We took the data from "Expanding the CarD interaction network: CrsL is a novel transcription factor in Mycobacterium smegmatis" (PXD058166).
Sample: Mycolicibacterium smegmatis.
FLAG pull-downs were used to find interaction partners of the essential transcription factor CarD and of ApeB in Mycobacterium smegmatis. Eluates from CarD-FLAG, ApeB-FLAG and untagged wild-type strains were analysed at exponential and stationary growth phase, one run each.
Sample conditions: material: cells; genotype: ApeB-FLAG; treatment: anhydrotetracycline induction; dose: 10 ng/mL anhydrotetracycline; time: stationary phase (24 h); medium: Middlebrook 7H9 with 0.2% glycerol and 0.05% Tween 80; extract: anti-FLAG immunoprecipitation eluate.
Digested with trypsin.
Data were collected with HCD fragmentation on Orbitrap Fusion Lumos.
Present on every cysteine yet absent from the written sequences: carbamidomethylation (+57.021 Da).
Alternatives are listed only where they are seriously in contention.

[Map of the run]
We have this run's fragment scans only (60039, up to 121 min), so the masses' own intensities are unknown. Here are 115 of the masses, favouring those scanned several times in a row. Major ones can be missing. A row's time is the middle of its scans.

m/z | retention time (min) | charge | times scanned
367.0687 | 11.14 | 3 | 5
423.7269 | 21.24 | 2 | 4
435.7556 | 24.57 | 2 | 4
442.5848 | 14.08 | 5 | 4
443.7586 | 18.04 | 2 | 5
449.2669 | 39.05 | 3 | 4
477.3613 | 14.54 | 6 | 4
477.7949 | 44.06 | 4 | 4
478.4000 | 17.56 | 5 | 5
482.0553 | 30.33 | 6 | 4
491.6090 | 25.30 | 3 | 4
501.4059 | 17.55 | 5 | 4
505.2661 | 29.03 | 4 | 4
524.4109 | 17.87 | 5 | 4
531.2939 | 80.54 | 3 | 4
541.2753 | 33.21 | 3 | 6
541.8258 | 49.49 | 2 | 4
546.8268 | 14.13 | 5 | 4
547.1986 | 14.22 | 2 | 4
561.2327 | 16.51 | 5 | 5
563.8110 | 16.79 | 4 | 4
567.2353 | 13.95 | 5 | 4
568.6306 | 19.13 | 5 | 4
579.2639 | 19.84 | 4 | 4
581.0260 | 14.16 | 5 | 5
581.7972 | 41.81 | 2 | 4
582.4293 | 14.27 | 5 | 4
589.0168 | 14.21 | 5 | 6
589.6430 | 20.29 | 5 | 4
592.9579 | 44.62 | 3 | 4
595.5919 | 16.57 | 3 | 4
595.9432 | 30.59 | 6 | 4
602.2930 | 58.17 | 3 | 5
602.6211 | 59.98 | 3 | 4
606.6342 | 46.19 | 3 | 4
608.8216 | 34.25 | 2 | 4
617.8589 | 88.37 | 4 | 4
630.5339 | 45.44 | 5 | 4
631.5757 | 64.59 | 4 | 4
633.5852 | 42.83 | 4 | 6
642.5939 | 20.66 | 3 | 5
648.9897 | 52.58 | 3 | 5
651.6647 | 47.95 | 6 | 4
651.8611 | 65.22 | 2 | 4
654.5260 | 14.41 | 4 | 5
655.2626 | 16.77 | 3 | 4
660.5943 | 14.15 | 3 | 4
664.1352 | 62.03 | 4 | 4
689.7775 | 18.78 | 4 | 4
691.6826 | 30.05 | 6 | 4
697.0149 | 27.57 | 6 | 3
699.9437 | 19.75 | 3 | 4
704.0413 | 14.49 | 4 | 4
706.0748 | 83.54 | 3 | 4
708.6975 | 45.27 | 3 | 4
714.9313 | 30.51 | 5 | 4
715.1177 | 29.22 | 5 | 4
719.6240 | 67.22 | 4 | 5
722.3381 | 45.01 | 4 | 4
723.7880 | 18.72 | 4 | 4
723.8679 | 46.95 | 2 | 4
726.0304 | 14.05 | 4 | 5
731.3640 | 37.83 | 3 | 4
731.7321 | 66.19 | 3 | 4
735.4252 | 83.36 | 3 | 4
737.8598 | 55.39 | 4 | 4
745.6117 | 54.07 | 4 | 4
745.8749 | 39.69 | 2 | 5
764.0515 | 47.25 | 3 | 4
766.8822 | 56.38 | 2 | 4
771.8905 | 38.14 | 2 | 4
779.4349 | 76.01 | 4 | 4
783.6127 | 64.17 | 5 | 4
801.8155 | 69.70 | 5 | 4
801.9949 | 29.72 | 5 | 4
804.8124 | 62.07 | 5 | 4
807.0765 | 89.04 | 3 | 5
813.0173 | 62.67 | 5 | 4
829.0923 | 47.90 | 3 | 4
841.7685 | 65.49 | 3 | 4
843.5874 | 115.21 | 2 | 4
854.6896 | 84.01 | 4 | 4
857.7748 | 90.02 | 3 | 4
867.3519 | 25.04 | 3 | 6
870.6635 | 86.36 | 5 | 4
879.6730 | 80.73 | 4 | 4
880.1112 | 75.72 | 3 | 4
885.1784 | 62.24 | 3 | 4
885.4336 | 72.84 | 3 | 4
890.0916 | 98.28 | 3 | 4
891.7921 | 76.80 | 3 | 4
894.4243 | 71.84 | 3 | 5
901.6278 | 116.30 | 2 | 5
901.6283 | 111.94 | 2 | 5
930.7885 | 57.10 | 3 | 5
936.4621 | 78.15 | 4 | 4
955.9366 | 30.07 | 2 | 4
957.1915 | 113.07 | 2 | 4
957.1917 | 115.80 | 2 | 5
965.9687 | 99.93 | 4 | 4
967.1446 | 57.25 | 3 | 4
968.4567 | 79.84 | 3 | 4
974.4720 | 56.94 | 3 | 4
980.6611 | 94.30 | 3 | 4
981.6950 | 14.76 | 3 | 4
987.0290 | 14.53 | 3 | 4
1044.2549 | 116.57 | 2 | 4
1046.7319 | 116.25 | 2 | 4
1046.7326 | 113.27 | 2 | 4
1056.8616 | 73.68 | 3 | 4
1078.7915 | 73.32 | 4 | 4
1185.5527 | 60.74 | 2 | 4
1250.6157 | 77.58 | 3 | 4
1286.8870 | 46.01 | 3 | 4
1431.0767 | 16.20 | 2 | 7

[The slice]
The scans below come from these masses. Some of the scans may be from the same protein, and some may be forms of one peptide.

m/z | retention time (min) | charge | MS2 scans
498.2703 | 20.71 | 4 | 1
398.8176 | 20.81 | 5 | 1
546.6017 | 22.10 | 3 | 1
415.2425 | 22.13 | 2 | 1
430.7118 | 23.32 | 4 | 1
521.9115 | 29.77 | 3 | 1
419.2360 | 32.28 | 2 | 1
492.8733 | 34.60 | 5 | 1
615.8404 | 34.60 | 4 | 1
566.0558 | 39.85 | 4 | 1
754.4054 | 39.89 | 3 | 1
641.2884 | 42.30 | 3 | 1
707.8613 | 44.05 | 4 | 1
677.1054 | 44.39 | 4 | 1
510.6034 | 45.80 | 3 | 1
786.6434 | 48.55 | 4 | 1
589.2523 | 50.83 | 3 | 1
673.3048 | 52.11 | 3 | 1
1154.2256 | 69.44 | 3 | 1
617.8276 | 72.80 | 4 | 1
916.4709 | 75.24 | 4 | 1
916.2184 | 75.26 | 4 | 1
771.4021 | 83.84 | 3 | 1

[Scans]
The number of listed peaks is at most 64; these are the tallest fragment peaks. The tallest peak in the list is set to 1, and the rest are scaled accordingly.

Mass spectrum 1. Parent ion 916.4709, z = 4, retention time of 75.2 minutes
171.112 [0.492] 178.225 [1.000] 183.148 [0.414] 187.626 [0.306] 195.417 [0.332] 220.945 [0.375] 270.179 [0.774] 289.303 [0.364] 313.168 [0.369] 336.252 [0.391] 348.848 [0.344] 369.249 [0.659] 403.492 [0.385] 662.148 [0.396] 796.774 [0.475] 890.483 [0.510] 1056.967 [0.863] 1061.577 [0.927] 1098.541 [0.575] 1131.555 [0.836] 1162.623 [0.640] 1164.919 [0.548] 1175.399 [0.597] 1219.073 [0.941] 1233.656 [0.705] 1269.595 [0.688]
Assignment: AVVVIDDEDRENEGDLIFAAEKATPELVAFMVR isolated at M+1 (confidence 0.55)
From: Riboflavin biosynthesis protein RibBA (ribAB, I7GAE8), if the peptide is right
What each peak is:
171.112,b(2)
270.179,b(3)
369.249,b(4)
890.483,y(16)^2+
1061.577,y(9)
1098.541,y(29)^3+
1131.555,y(30)^3+
1162.623,y(10)
1233.656,y(11)

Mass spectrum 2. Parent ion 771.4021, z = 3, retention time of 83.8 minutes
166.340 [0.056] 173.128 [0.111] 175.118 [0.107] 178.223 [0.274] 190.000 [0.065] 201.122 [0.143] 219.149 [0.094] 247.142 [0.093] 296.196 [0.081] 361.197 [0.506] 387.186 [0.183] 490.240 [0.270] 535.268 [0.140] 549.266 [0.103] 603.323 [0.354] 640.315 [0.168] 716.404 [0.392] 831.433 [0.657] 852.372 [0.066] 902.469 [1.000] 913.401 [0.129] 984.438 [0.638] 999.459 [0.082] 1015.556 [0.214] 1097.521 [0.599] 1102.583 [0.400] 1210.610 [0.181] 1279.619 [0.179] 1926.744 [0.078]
Assignment: VFADDHDLALISIADLIEWR (confidence 0.99)
From: Riboflavin biosynthesis protein RibBA (ribAB, I7GAE8)
What each peak is:
173.128,int IS-CO
175.118,y(1)
201.122,int IS
219.149,a(2)
247.142,b(2)
361.197,y(2)
387.186,int SIAD
490.240,y(3)
549.266,b(10)^2+
603.323,y(4)
640.315,b(12)-H2O^2+
716.404,y(5)
831.433,y(6)
902.469,y(7)
913.401,b(8)
984.438,b(9)
1015.556,y(8)
1097.521,b(10)
1102.583,y(9)
1210.610,b(11)
1279.619,b(12)-H2O

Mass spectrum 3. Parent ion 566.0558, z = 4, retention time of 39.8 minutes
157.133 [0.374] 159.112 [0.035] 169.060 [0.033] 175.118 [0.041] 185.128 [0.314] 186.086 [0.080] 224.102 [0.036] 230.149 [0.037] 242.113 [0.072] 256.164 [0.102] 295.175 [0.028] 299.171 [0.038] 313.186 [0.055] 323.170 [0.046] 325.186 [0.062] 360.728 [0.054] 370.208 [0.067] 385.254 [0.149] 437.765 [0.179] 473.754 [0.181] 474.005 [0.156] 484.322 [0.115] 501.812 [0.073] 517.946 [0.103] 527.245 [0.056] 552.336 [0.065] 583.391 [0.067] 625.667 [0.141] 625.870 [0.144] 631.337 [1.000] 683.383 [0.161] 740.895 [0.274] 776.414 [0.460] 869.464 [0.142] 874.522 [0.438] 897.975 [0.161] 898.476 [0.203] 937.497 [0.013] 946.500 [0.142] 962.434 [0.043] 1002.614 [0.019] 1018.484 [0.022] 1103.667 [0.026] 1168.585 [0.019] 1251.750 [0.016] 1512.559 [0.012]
Assignment: ALANPGSVADDFTKPGHVVPLR (confidence 0.99)
From: Riboflavin biosynthesis protein RibBA (ribAB, I7GAE8)
What each peak is:
157.133,a(2)
175.118,y(1)
185.128,b(2)
186.086,int AN
224.102,int PGS-H2O
230.149,int TK
242.113,int PGS
256.164,b(3)
299.171,int LAN
360.728,y(6)^2+
370.208,b(4)
385.254,y(3)
437.765,y(8)^2+
484.322,y(4)
501.812,y(9)^2+
517.946,y(14)^3+
527.245,int PGSVAD
552.336,y(10)^2+
583.391,y(5)
625.870,y(11)^2+
631.337,y(18)^3+
683.383,y(12)^2+
740.895,y(13)^2+
776.414,y(14)^2+
869.464,y(16)^2+
874.522,y(8)
897.975,y(17)^2+
898.476,y(17)^2+ 13C
937.497,y(18)-H2O^2+
946.500,y(18)^2+
1002.614,y(9)
1103.667,y(10)

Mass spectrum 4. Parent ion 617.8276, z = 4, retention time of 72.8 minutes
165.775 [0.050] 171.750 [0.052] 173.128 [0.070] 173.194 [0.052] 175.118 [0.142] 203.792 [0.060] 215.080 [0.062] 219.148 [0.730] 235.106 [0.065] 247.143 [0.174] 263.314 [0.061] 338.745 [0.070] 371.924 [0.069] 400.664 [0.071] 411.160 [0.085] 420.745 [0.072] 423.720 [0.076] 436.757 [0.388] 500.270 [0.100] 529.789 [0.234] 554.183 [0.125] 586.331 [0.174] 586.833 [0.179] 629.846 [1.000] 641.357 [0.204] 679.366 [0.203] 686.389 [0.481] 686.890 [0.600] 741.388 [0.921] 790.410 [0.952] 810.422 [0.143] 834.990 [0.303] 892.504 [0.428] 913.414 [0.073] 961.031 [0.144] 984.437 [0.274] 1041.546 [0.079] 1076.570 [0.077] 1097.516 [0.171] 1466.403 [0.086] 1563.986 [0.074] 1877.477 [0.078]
Relative to scan 2, this peptide measures about 156.10 Da heavier. The peaks in common include that scan's b(2), b(9), b(10) and y(1).
Assignment: VFADDHDLALISIADLIEWRR (confidence 0.99)
From: Riboflavin biosynthesis protein RibBA (ribAB, I7GAE8)
What each peak is:
175.118,y(1)
219.148,a(2)
247.143,b(2)
400.664,b(7)^2+
436.757,y(6)^2+
500.270,y(3)-NH3
529.789,y(8)^2+
586.331,y(9)^2+
586.833,y(9)^2+ 13C
629.846,y(10)^2+
679.366,y(17)^3+
686.389,y(11)^2+
686.890,y(11)^2+ 13C
741.388,b(14)^2+
790.410,y(20)^3+
834.990,y(14)^2+
892.504,y(15)^2+
961.031,y(16)^2+
984.437,b(9)
1041.546,y(8)-NH3
1097.516,b(10)

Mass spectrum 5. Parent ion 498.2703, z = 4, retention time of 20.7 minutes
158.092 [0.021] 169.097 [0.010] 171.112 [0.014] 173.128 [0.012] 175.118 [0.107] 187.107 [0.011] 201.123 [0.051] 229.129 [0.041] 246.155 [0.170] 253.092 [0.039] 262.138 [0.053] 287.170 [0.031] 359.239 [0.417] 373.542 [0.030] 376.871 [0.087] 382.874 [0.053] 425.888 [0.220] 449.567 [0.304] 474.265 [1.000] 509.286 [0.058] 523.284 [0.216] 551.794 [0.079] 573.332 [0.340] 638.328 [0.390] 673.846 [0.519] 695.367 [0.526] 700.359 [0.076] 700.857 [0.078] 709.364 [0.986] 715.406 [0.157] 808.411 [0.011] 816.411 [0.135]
Assignment: DGGVLRRPGHTEAAVDLAR (confidence 0.99)
From: Riboflavin biosynthesis protein RibBA (ribAB, I7GAE8)
What each peak is:
158.092,y(1)-NH3
171.112,int AV
175.118,y(1)
229.129,y(2)-NH3
246.155,y(2)
287.170,y(5)^2+
359.239,y(3)
382.874,b(11)^3+
425.888,b(12)^3+
449.567,b(13)^3+
474.265,y(4)
523.284,b(10)^2+
573.332,y(5)
638.328,b(12)^2+
673.846,b(13)^2+
700.359,b(14)-H2O^2+
700.857,b(14)-NH3^2+
709.364,b(14)^2+
715.406,y(7)
816.411,b(16)^2+

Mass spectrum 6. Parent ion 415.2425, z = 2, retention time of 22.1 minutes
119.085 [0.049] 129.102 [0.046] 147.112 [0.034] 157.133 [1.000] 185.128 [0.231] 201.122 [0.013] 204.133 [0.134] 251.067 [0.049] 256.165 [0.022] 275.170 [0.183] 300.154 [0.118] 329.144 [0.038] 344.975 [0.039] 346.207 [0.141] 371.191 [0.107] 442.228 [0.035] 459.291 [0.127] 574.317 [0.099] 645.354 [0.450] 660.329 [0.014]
Assignment: AIADIAAGK (confidence 0.99)
From: Riboflavin biosynthesis protein RibBA (ribAB, I7GAE8)
What each peak is:
129.102,y(1)-H2O
147.112,y(1)
157.133,a(2)
185.128,b(2)
204.133,y(2)
256.165,b(3)
275.170,y(3)
300.154,int IAD
346.207,y(4)
371.191,b(4)
459.291,y(5)
574.317,y(6)
645.354,y(7)

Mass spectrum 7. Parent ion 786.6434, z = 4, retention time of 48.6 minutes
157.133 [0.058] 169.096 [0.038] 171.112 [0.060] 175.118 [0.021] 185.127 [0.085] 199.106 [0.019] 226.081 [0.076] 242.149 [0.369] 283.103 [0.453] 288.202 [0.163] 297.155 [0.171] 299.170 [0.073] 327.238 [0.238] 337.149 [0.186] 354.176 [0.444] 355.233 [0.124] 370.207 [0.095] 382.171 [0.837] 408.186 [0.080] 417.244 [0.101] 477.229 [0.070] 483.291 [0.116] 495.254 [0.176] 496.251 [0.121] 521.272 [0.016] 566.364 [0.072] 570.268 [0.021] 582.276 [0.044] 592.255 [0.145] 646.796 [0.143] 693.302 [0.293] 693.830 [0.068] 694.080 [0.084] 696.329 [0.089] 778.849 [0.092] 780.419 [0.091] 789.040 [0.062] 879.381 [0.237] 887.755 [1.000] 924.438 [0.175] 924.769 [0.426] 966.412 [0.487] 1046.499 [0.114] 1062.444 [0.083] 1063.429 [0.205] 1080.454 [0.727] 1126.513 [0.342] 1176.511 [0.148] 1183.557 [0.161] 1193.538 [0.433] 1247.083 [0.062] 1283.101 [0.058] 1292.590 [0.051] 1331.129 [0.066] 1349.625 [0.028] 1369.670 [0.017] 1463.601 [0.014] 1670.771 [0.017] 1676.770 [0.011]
Assignment: LAGLQPAGAICEIVSQKDEGDMARTDELR (confidence 0.99)
From: Riboflavin biosynthesis protein RibBA (ribAB, I7GAE8)
What each peak is:
157.133,a(2)
175.118,y(1)
185.127,b(2)
242.149,b(3)
288.202,y(2)
297.155,int QPA
299.170,int GLQ
327.238,a(4)
354.176,int QPAG
355.233,b(4)
370.207,int AGLQ
417.244,y(3)
483.291,b(5)
496.251,y(8)^2+
570.268,int PAGAIC
582.276,y(10)^2+
646.796,y(11)^2+
789.040,y(20)^3+
887.755,y(24)^3+
1046.499,y(18)^2+
1126.513,y(19)^2+
1247.083,y(22)^2+
1292.590,y(11)
1331.129,y(24)^2+

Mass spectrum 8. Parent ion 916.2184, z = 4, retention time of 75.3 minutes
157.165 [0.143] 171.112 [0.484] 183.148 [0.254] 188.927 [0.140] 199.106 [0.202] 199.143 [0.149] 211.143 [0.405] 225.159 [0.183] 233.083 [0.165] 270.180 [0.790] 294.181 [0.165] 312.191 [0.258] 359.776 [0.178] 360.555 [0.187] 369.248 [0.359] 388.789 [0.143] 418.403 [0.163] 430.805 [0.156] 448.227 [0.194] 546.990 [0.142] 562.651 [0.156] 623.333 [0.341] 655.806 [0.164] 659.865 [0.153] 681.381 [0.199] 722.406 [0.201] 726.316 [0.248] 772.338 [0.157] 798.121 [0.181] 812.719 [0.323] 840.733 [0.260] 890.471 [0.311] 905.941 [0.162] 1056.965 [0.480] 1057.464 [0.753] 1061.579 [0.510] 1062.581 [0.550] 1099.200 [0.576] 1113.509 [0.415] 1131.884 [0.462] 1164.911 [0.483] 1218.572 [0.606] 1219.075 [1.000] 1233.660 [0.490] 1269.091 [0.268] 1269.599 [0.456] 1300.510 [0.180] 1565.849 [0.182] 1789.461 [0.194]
Assignment: AVVVIDDEDRENEGDLIFAAEKATPELVAFMVR (confidence 0.90)
From: Riboflavin biosynthesis protein RibBA (ribAB, I7GAE8)
What each peak is:
171.112,b(2)
270.180,b(3)
369.248,b(4)
623.333,y(5)
681.381,y(12)^2+
722.406,y(6)
890.471,y(16)^2+
1061.579,y(9)
1062.581,y(9) 13C
1233.660,y(11)

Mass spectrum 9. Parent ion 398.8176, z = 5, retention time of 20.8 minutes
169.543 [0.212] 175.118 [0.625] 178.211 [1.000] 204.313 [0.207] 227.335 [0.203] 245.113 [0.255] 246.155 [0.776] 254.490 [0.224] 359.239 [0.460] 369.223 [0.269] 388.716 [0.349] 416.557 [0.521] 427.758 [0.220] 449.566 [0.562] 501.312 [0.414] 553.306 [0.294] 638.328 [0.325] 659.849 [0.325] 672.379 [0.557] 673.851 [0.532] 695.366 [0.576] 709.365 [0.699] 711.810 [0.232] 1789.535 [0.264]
The same neutral mass as scan 5, in a different charge state and at about the same time. Recurring here: scan 5's b(12)^2+, b(13)^2+, b(13)^3+, b(14)^2+, y(1), y(2) and y(3).
Assignment: DGGVLRRPGHTEAAVDLAR (confidence 0.90)
From: Riboflavin biosynthesis protein RibBA (ribAB, I7GAE8)
What each peak is:
175.118,y(1)
246.155,y(2)
359.239,y(3)
449.566,b(13)^3+
638.328,b(12)^2+
673.851,b(13)^2+
709.365,b(14)^2+

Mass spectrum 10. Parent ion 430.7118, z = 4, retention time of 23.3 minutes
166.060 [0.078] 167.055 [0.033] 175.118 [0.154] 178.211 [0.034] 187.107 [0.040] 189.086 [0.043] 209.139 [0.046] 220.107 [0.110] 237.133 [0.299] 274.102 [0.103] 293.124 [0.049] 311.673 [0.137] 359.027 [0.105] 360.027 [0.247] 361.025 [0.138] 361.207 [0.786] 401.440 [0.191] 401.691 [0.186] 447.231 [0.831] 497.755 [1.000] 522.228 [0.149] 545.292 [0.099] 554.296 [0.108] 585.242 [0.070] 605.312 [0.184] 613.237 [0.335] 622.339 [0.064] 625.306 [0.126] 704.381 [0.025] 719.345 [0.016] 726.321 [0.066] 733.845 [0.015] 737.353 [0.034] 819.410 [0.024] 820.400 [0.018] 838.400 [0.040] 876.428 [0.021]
Assignment: VHSECLTGDVFGSRR (confidence 0.99)
From: Riboflavin biosynthesis protein RibBA (ribAB, I7GAE8)
What each peak is:
175.118,y(1)
209.139,a(2)
237.133,b(2)
274.102,int TGD
311.673,y(5)^2+
361.207,y(6)^2+
447.231,y(8)^2+
497.755,y(9)^2+
545.292,y(10)-H2O^2+
554.296,y(10)^2+
585.242,a(5)
605.312,y(5)-NH3
613.237,b(5)
622.339,y(5)
625.306,y(11)-H2O^2+
704.381,y(6)-NH3
726.321,b(6)
819.410,y(7)-NH3
876.428,y(8)-NH3

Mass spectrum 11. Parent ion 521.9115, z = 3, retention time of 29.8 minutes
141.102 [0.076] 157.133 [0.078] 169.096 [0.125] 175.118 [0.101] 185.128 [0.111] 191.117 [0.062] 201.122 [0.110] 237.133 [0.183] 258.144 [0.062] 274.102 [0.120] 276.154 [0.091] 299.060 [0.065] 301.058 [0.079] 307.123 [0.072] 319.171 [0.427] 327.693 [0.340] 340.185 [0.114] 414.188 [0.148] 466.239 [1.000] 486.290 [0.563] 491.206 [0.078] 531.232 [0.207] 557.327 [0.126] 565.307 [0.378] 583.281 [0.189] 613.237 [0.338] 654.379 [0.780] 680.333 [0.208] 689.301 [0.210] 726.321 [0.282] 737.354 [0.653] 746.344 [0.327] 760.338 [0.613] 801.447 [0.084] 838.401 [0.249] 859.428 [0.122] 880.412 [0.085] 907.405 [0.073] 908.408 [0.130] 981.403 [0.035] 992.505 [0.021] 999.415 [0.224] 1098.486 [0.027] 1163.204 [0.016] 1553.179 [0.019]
Compared with scan 10, this peptide measures about 156.11 Da lighter. Recurring here: scan 10's b(2), b(5), b(6) and y(1). Moved by the same mass: that scan's y(5) to 466.239 (y(4) here).
Assignment: VHSECLTGDVFGSR (confidence 0.99)
From: Riboflavin biosynthesis protein RibBA (ribAB, I7GAE8)
What each peak is:
175.118,y(1)
237.133,b(2)
274.102,int TGD
307.123,b(5)^2+
319.171,y(3)
414.188,b(7)^2+
466.239,y(4)
491.206,b(9)-H2O^2+
565.307,y(5)
613.237,b(5)
680.333,y(6)
726.321,b(6)
737.354,y(7)
838.401,y(8)
981.403,b(9)-H2O
999.415,b(9)
1098.486,b(10)

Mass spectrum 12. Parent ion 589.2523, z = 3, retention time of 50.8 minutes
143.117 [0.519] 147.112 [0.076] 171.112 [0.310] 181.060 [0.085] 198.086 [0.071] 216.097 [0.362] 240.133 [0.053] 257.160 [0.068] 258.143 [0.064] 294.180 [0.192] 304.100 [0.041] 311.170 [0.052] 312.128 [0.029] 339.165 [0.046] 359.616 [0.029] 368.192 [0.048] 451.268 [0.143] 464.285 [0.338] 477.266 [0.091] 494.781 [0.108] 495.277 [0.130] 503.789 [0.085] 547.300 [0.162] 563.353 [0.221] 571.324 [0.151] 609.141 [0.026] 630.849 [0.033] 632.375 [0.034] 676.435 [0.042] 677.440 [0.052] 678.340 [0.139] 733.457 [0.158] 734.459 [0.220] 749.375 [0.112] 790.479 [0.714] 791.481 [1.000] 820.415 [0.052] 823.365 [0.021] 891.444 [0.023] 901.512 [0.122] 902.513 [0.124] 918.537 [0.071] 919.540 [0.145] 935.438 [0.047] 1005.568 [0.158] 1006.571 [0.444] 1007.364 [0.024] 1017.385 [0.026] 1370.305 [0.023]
Assignment: CDCGPQLDAAMAMVAR (confidence 0.90)
From: Riboflavin biosynthesis protein RibBA (ribAB, I7GAE8)
What each peak is:
547.300,y(5)
678.340,y(6)
749.375,y(7)
820.415,y(8)
935.438,y(9)

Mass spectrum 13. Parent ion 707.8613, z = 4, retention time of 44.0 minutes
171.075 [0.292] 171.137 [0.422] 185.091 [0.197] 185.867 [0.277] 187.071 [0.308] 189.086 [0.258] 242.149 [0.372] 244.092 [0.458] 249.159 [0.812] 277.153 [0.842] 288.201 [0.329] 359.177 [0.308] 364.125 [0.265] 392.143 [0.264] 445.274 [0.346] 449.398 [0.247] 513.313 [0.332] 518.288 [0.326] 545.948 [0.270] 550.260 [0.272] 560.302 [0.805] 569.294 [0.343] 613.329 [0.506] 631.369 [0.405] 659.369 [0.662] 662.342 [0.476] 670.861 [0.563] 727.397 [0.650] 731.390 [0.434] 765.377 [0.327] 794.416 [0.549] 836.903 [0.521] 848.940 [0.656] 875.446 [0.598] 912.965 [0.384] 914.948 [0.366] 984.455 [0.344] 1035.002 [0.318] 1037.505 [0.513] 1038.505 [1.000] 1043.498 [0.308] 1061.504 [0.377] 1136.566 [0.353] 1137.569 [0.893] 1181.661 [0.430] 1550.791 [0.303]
Assignment: GIGLMHKLQAYQLQDAGEDTVDANLK (confidence 0.90)
From: Riboflavin biosynthesis protein RibBA (ribAB, I7GAE8)
What each peak is:
244.092,int DAG
445.274,y(4)
560.302,y(5)
659.369,y(6)
662.342,b(12)-NH3^2+
670.861,b(12)^2+
727.397,b(13)^2+
848.940,b(15)^2+
875.446,y(8)
912.965,b(17)^2+
1035.002,b(19)^2+
1037.505,y(19)-H2O^2+
1043.498,y(10)-H2O
1061.504,y(10)

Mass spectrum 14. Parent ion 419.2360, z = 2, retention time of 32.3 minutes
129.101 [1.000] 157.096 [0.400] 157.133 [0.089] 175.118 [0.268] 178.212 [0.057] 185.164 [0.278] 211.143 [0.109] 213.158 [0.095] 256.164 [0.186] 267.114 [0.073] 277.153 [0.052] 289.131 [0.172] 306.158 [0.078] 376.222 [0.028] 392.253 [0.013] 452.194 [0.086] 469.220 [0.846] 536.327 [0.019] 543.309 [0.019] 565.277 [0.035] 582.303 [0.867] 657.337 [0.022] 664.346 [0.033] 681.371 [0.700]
Assignment: GVVLYMR (confidence 0.99)
From: Riboflavin biosynthesis protein RibBA (ribAB, I7GAE8)
What each peak is:
129.101,a(2)
157.096,b(2)
175.118,y(1)
185.164,int VL-CO
213.158,int VL
256.164,b(3)
277.153,int LY
289.131,y(2)-NH3
306.158,y(2)
376.222,int VLY
452.194,y(3)-NH3
469.220,y(3)
565.277,y(4)-NH3
582.303,y(4)
664.346,y(5)-NH3
681.371,y(5)

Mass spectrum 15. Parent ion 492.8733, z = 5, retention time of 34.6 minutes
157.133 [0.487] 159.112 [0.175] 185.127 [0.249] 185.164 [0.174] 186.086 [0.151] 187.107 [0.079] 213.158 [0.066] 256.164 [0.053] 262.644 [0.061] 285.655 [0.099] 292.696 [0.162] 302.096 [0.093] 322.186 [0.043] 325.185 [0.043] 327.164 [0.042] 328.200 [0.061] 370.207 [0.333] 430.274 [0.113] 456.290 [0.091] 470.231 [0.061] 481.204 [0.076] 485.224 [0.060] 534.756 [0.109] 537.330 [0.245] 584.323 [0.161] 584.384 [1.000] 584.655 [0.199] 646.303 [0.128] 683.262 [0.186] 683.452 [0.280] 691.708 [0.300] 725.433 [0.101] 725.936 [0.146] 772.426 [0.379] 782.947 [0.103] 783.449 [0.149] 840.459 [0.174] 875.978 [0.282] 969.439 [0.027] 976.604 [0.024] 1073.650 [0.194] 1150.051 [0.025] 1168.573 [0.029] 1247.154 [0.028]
Relative to scan 3, this peptide measures about 199.14 Da heavier. The peaks in common include that scan's b(2), b(3) and b(4). Moved by the same mass, divided by the ion's charge: that scan's y(3) to 584.384 (y(5) here), y(4) to 683.452 (y(6) here), y(8) to 1073.650 (y(10) here), y(8)^2+ to 537.330 (y(10)^2+ here), y(11)^2+ to 725.433 (y(13)^2+ here).
Assignment: ALANPGSVADDFTKPGHVVPLRAK (confidence 0.90)
From: Riboflavin biosynthesis protein RibBA (ribAB, I7GAE8)
What each peak is:
157.133,a(2)
159.112,int SV-CO
185.127,b(2)
186.086,int AN
187.107,int SV
256.164,b(3)
292.696,y(5)^2+
302.096,int ADD
370.207,b(4)
537.330,y(10)^2+
584.323,y(16)^3+
584.384,y(5)
584.655,y(16)^3+ 13C
683.452,y(6)
725.433,y(13)^2+
725.936,y(13)^2+ 13C
782.947,y(14)^2+
783.449,y(14)^2+ 13C
840.459,y(15)^2+
875.978,y(16)^2+
976.604,y(9)
1073.650,y(10)

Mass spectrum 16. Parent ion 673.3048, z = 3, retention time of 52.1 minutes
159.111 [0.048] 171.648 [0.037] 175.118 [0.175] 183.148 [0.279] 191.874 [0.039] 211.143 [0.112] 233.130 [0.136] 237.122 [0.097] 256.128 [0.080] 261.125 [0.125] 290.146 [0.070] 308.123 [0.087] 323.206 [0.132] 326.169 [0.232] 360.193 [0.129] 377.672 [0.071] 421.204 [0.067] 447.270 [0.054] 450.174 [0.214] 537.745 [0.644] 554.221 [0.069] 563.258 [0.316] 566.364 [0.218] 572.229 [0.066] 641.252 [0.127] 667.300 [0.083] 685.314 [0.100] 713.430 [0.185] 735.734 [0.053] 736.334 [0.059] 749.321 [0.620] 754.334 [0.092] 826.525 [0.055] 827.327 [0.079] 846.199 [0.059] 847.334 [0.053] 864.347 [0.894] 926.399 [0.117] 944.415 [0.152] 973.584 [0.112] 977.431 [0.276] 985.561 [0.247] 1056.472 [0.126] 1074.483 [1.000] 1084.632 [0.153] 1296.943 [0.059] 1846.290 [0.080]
Assignment: YTSGYLCVPLDGEICDR (confidence 0.99)
From: Riboflavin biosynthesis protein RibBA (ribAB, I7GAE8)
What each peak is:
175.118,y(1)
183.148,int PL-CO
211.143,int PL
237.122,a(2)
290.146,y(2)
308.123,int SGY
326.169,int PLD
421.204,int SGYL
450.174,y(3)
537.745,y(9)^2+
554.221,b(5)-H2O
563.258,y(4)
572.229,b(5)
667.300,y(11)^2+
685.314,b(6)
749.321,y(6)
827.327,b(7)-H2O
864.347,y(7)
926.399,b(8)-H2O
944.415,b(8)
977.431,y(8)
1056.472,y(9)-H2O
1074.483,y(9)

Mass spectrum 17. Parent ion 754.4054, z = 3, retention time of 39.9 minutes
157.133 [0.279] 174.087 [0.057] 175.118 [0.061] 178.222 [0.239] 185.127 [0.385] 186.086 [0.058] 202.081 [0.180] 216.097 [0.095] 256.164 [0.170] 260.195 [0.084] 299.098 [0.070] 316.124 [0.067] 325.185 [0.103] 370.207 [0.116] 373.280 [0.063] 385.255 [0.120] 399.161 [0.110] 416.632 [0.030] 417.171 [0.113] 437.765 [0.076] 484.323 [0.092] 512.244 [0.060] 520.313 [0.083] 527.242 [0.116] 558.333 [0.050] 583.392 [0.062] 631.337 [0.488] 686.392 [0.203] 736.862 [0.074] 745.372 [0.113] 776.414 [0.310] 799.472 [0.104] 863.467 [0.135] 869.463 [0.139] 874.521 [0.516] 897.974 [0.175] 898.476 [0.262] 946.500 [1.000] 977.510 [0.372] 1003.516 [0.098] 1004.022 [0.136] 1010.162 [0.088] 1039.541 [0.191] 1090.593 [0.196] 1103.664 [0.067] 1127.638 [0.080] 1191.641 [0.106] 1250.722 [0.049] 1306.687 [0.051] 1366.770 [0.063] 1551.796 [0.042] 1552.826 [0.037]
Same neutral mass as scan 3, in a different charge state and at about the same time. Recurring here: scan 3's y(5), y(8), y(8)^2+, y(10), y(14)^2+, y(16)^2+, y(17)^2+ and y(18)^2+.
Assignment: ALANPGSVADDFTKPGHVVPLR (confidence 0.99)
From: Riboflavin biosynthesis protein RibBA (ribAB, I7GAE8)
What each peak is:
157.133,a(2)
175.118,y(1)
185.127,b(2)
186.086,int AN
256.164,b(3)
370.207,b(4)
385.255,y(3)
437.765,y(8)^2+
484.323,y(4)
527.242,int PGSVAD
583.392,y(5)
776.414,y(14)^2+
869.463,y(16)^2+
874.521,y(8)
897.974,y(17)^2+
898.476,y(17)^2+ 13C
946.500,y(18)^2+
1003.516,y(19)^2+
1004.022,y(19)^2+ 13C
1103.664,y(10)
1250.722,y(11)

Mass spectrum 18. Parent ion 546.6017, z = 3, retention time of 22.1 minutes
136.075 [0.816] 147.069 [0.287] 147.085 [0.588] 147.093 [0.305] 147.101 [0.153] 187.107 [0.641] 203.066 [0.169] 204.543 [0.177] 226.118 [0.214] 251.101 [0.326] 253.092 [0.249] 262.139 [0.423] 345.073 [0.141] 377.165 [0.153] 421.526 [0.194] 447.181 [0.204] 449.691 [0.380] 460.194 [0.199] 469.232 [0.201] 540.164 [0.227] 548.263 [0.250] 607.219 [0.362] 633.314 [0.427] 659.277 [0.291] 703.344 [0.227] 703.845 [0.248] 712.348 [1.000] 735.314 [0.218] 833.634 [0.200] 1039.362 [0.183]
Assignment: DVGTGISASDRATTMR (confidence 0.90)
From: Riboflavin biosynthesis protein RibBA (ribAB, I7GAE8)
What each peak is:
187.107,a(2)
469.232,y(8)^2+
548.263,y(10)^2+
633.314,y(12)^2+
703.344,y(14)-H2O^2+
703.845,y(14)-NH3^2+
712.348,y(14)^2+

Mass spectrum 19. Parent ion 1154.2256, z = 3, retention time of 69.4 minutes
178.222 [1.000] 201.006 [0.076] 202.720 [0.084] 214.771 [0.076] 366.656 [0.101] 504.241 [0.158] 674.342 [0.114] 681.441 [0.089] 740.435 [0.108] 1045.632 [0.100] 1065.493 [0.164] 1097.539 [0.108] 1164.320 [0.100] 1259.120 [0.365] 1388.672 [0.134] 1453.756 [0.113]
Assignment: YTSGYLCVPLDGEICDRLGLLPMYAVNQDK (confidence 0.60)
From: Riboflavin biosynthesis protein RibBA (ribAB, I7GAE8), if the peptide is right
What each peak is:
504.241,y(4)
674.342,y(6)
1065.493,y(9)
1259.120,y(22)^2+
1388.672,y(24)^2+

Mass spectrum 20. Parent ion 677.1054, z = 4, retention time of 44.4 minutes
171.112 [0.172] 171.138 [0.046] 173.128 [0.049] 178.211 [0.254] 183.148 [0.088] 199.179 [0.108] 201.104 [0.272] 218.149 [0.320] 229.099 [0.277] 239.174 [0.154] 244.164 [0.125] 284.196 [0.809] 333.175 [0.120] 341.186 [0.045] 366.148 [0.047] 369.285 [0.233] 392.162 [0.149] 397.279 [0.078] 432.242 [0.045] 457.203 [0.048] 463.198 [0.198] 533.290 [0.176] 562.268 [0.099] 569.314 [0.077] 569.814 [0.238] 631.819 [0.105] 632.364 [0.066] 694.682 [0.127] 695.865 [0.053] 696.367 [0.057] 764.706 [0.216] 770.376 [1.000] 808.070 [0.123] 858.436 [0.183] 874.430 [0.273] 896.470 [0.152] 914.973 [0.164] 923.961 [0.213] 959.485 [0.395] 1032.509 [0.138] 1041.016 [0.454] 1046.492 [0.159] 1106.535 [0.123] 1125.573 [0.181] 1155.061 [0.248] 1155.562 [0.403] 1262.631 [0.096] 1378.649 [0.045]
Assignment: LGLLPMYAVNQDKHGTAYTVTVDAK (confidence 0.99)
From: Riboflavin biosynthesis protein RibBA (ribAB, I7GAE8)
What each peak is:
171.112,b(2)
201.104,int PM-CO
218.149,y(2)
229.099,int PM
284.196,b(3)
333.175,y(3)
366.148,int MYA
369.285,a(4)
392.162,int PMY
397.279,b(4)
432.242,y(4)
457.203,int VNQD
463.198,int PMYA
533.290,y(5)
562.268,int PMYAV
631.819,y(12)^2+
632.364,y(6)
695.865,y(13)^2+
696.367,y(13)^2+ 13C
770.376,y(21)^3+
808.070,y(22)^3+
874.430,y(16)^2+
896.470,y(8)
923.961,y(17)^2+
959.485,y(18)^2+
1032.509,y(19)-NH3^2+
1041.016,y(19)^2+
1106.535,y(20)^2+
1125.573,y(11)
1155.061,y(21)^2+
1155.562,y(21)^2+ 13C
1262.631,y(12)

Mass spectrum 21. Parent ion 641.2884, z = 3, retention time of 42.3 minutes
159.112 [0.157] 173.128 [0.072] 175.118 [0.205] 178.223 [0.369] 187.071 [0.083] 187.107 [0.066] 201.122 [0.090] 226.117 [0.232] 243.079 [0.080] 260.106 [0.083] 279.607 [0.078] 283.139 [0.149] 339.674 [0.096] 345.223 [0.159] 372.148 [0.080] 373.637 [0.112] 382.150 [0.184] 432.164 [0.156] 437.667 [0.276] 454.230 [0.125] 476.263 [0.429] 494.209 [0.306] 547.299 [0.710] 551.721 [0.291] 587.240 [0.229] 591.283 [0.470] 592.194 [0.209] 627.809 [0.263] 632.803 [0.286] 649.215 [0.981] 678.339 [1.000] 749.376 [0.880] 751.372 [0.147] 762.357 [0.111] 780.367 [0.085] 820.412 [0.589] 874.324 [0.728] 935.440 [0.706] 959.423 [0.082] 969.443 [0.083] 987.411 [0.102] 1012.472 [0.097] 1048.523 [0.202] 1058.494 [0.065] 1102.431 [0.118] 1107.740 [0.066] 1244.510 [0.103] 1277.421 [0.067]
Against scan 12, this peptide measures about 156.11 Da heavier. Shared peaks include scan 12's y(5), y(6), y(7), y(8) and y(9).
Assignment: RCDCGPQLDAAMAMVAR (confidence 0.99)
From: Riboflavin biosynthesis protein RibBA (ribAB, I7GAE8)
What each peak is:
175.118,y(1)
187.071,int DA
226.117,int PQ
283.139,int GPQ
339.674,y(6)^2+
345.223,y(3)
373.637,b(6)^2+
432.164,b(3)
437.667,b(7)^2+
454.230,int PQLD
476.263,y(4)
494.209,b(8)^2+
547.299,y(5)
551.721,b(9)^2+
587.240,b(10)^2+
592.194,b(4)
649.215,b(5)
678.339,y(6)
749.376,y(7)
820.412,y(8)
874.324,b(7)
935.440,y(9)
987.411,b(8)
1048.523,y(10)
1102.431,b(9)
1244.510,b(11)

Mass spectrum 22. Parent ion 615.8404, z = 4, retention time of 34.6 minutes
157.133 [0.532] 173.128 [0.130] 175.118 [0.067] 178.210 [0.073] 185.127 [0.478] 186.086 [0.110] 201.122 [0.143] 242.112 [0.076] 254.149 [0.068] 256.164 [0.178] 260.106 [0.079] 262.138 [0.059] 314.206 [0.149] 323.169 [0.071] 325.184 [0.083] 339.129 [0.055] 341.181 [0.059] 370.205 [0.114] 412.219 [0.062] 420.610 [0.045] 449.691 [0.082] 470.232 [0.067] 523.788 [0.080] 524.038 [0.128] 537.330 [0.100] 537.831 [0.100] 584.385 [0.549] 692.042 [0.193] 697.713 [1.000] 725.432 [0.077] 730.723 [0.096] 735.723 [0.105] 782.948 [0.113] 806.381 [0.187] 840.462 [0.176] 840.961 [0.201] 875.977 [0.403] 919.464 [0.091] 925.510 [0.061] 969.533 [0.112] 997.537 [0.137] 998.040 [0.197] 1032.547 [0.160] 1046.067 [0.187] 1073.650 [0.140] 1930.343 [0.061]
The same neutral mass as scan 15, at another charge and at about the same time. Shared peaks include scan 15's b(4), y(5), y(10), y(10)^2+, y(13)^2+, y(14)^2+, y(15)^2+ and y(16)^2+.
Assignment: ALANPGSVADDFTKPGHVVPLRAK (confidence 0.90)
From: Riboflavin biosynthesis protein RibBA (ribAB, I7GAE8)
What each peak is:
157.133,a(2)
185.127,b(2)
186.086,int AN
201.122,y(2)-NH3
242.112,int PGS
256.164,b(3)
341.181,int PGSV
370.205,b(4)
412.219,int PGSVA
537.330,y(10)^2+
537.831,y(10)^2+ 13C
584.385,y(5)
697.713,y(20)^3+
725.432,y(13)^2+
735.723,y(21)^3+
782.948,y(14)^2+
840.462,y(15)^2+
840.961,y(15)^2+ 13C
875.977,y(16)^2+
925.510,y(17)^2+
997.537,y(19)^2+
998.040,y(19)^2+ 13C
1046.067,y(20)^2+
1073.650,y(10)

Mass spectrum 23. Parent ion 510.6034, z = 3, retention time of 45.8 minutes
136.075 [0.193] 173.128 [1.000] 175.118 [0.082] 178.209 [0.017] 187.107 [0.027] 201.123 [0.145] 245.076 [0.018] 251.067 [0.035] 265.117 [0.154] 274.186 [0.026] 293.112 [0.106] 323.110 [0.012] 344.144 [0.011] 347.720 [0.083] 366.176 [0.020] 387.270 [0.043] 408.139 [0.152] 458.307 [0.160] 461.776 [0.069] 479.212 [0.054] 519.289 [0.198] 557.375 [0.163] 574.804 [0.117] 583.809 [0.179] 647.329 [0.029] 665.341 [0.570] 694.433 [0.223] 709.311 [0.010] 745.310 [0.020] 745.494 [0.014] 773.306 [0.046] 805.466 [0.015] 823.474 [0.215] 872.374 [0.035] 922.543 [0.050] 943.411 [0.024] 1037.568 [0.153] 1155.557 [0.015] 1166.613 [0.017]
Assignment: SIYEDVEHVALVR (confidence 0.99)
From: Riboflavin biosynthesis protein RibBA (ribAB, I7GAE8)
What each peak is:
136.075,immonium Y
173.128,a(2)
175.118,y(1)
201.123,b(2)
245.076,int ED
265.117,int YE-CO
274.186,y(2)
293.112,int YE
344.144,int EDV
347.720,y(6)^2+
366.176,int VEH
387.270,y(3)
408.139,int YED
458.307,y(4)
461.776,y(8)^2+
519.289,y(9)^2+
557.375,y(5)
574.804,y(10)-H2O^2+
583.809,y(10)^2+
665.341,y(11)^2+
694.433,y(6)
805.466,y(7)-H2O
823.474,y(7)
922.543,y(8)
1037.568,y(9)
1166.613,y(10)

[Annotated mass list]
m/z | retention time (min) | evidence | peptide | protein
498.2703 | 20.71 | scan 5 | DGGVLRRPGHTEAAVDLAR | ribAB
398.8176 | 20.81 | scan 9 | DGGVLRRPGHTEAAVDLAR | ribAB
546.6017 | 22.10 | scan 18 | DVGTGISASDRATTMR | ribAB
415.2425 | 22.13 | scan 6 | AIADIAAGK | ribAB
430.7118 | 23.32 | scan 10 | VHSECLTGDVFGSRR | ribAB
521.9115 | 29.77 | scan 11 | VHSECLTGDVFGSR | ribAB
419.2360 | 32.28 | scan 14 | GVVLYMR | ribAB
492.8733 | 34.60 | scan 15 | ALANPGSVADDFTKPGHVVPLRAK | ribAB
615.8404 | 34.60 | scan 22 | ALANPGSVADDFTKPGHVVPLRAK | ribAB
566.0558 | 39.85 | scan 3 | ALANPGSVADDFTKPGHVVPLR | ribAB
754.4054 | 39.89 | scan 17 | ALANPGSVADDFTKPGHVVPLR | ribAB
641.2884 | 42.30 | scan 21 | RCDCGPQLDAAMAMVAR | ribAB
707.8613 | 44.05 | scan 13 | GIGLMHKLQAYQLQDAGEDTVDANLK | ribAB
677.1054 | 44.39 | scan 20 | LGLLPMYAVNQDKHGTAYTVTVDAK | ribAB
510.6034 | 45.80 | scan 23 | SIYEDVEHVALVR | ribAB
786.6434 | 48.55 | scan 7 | LAGLQPAGAICEIVSQKDEGDMARTDELR | ribAB
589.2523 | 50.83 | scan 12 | CDCGPQLDAAMAMVAR | ribAB
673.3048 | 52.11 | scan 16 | YTSGYLCVPLDGEICDR | ribAB
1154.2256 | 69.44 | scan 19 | YTSGYLCVPLDGEICDRLGLLPMYAVNQDK (uncertain) | ribAB, if the peptide is right
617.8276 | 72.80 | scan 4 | VFADDHDLALISIADLIEWRR | ribAB
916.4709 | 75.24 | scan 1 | AVVVIDDEDRENEGDLIFAAEKATPELVAFMVR isolated at M+1 (uncertain) | ribAB, if the peptide is right
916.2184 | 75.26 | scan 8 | AVVVIDDEDRENEGDLIFAAEKATPELVAFMVR | ribAB
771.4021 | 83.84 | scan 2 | VFADDHDLALISIADLIEWR | ribAB

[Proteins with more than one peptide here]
- Scans 2, 3, 4, 5, 6, 7, 8, 9, 10, 11, 12, 13, 14, 15, 16, 17, 18, 20, 21, 22 and 23: 18 peptides of Riboflavin biosynthesis protein RibBA (ribAB, I7GAE8). These scans cover residues 10-93, 95-203, 231-243, 260-290, 294-300 and 306-331 of its 439 residues. Scans 1 and 19 may belong here too.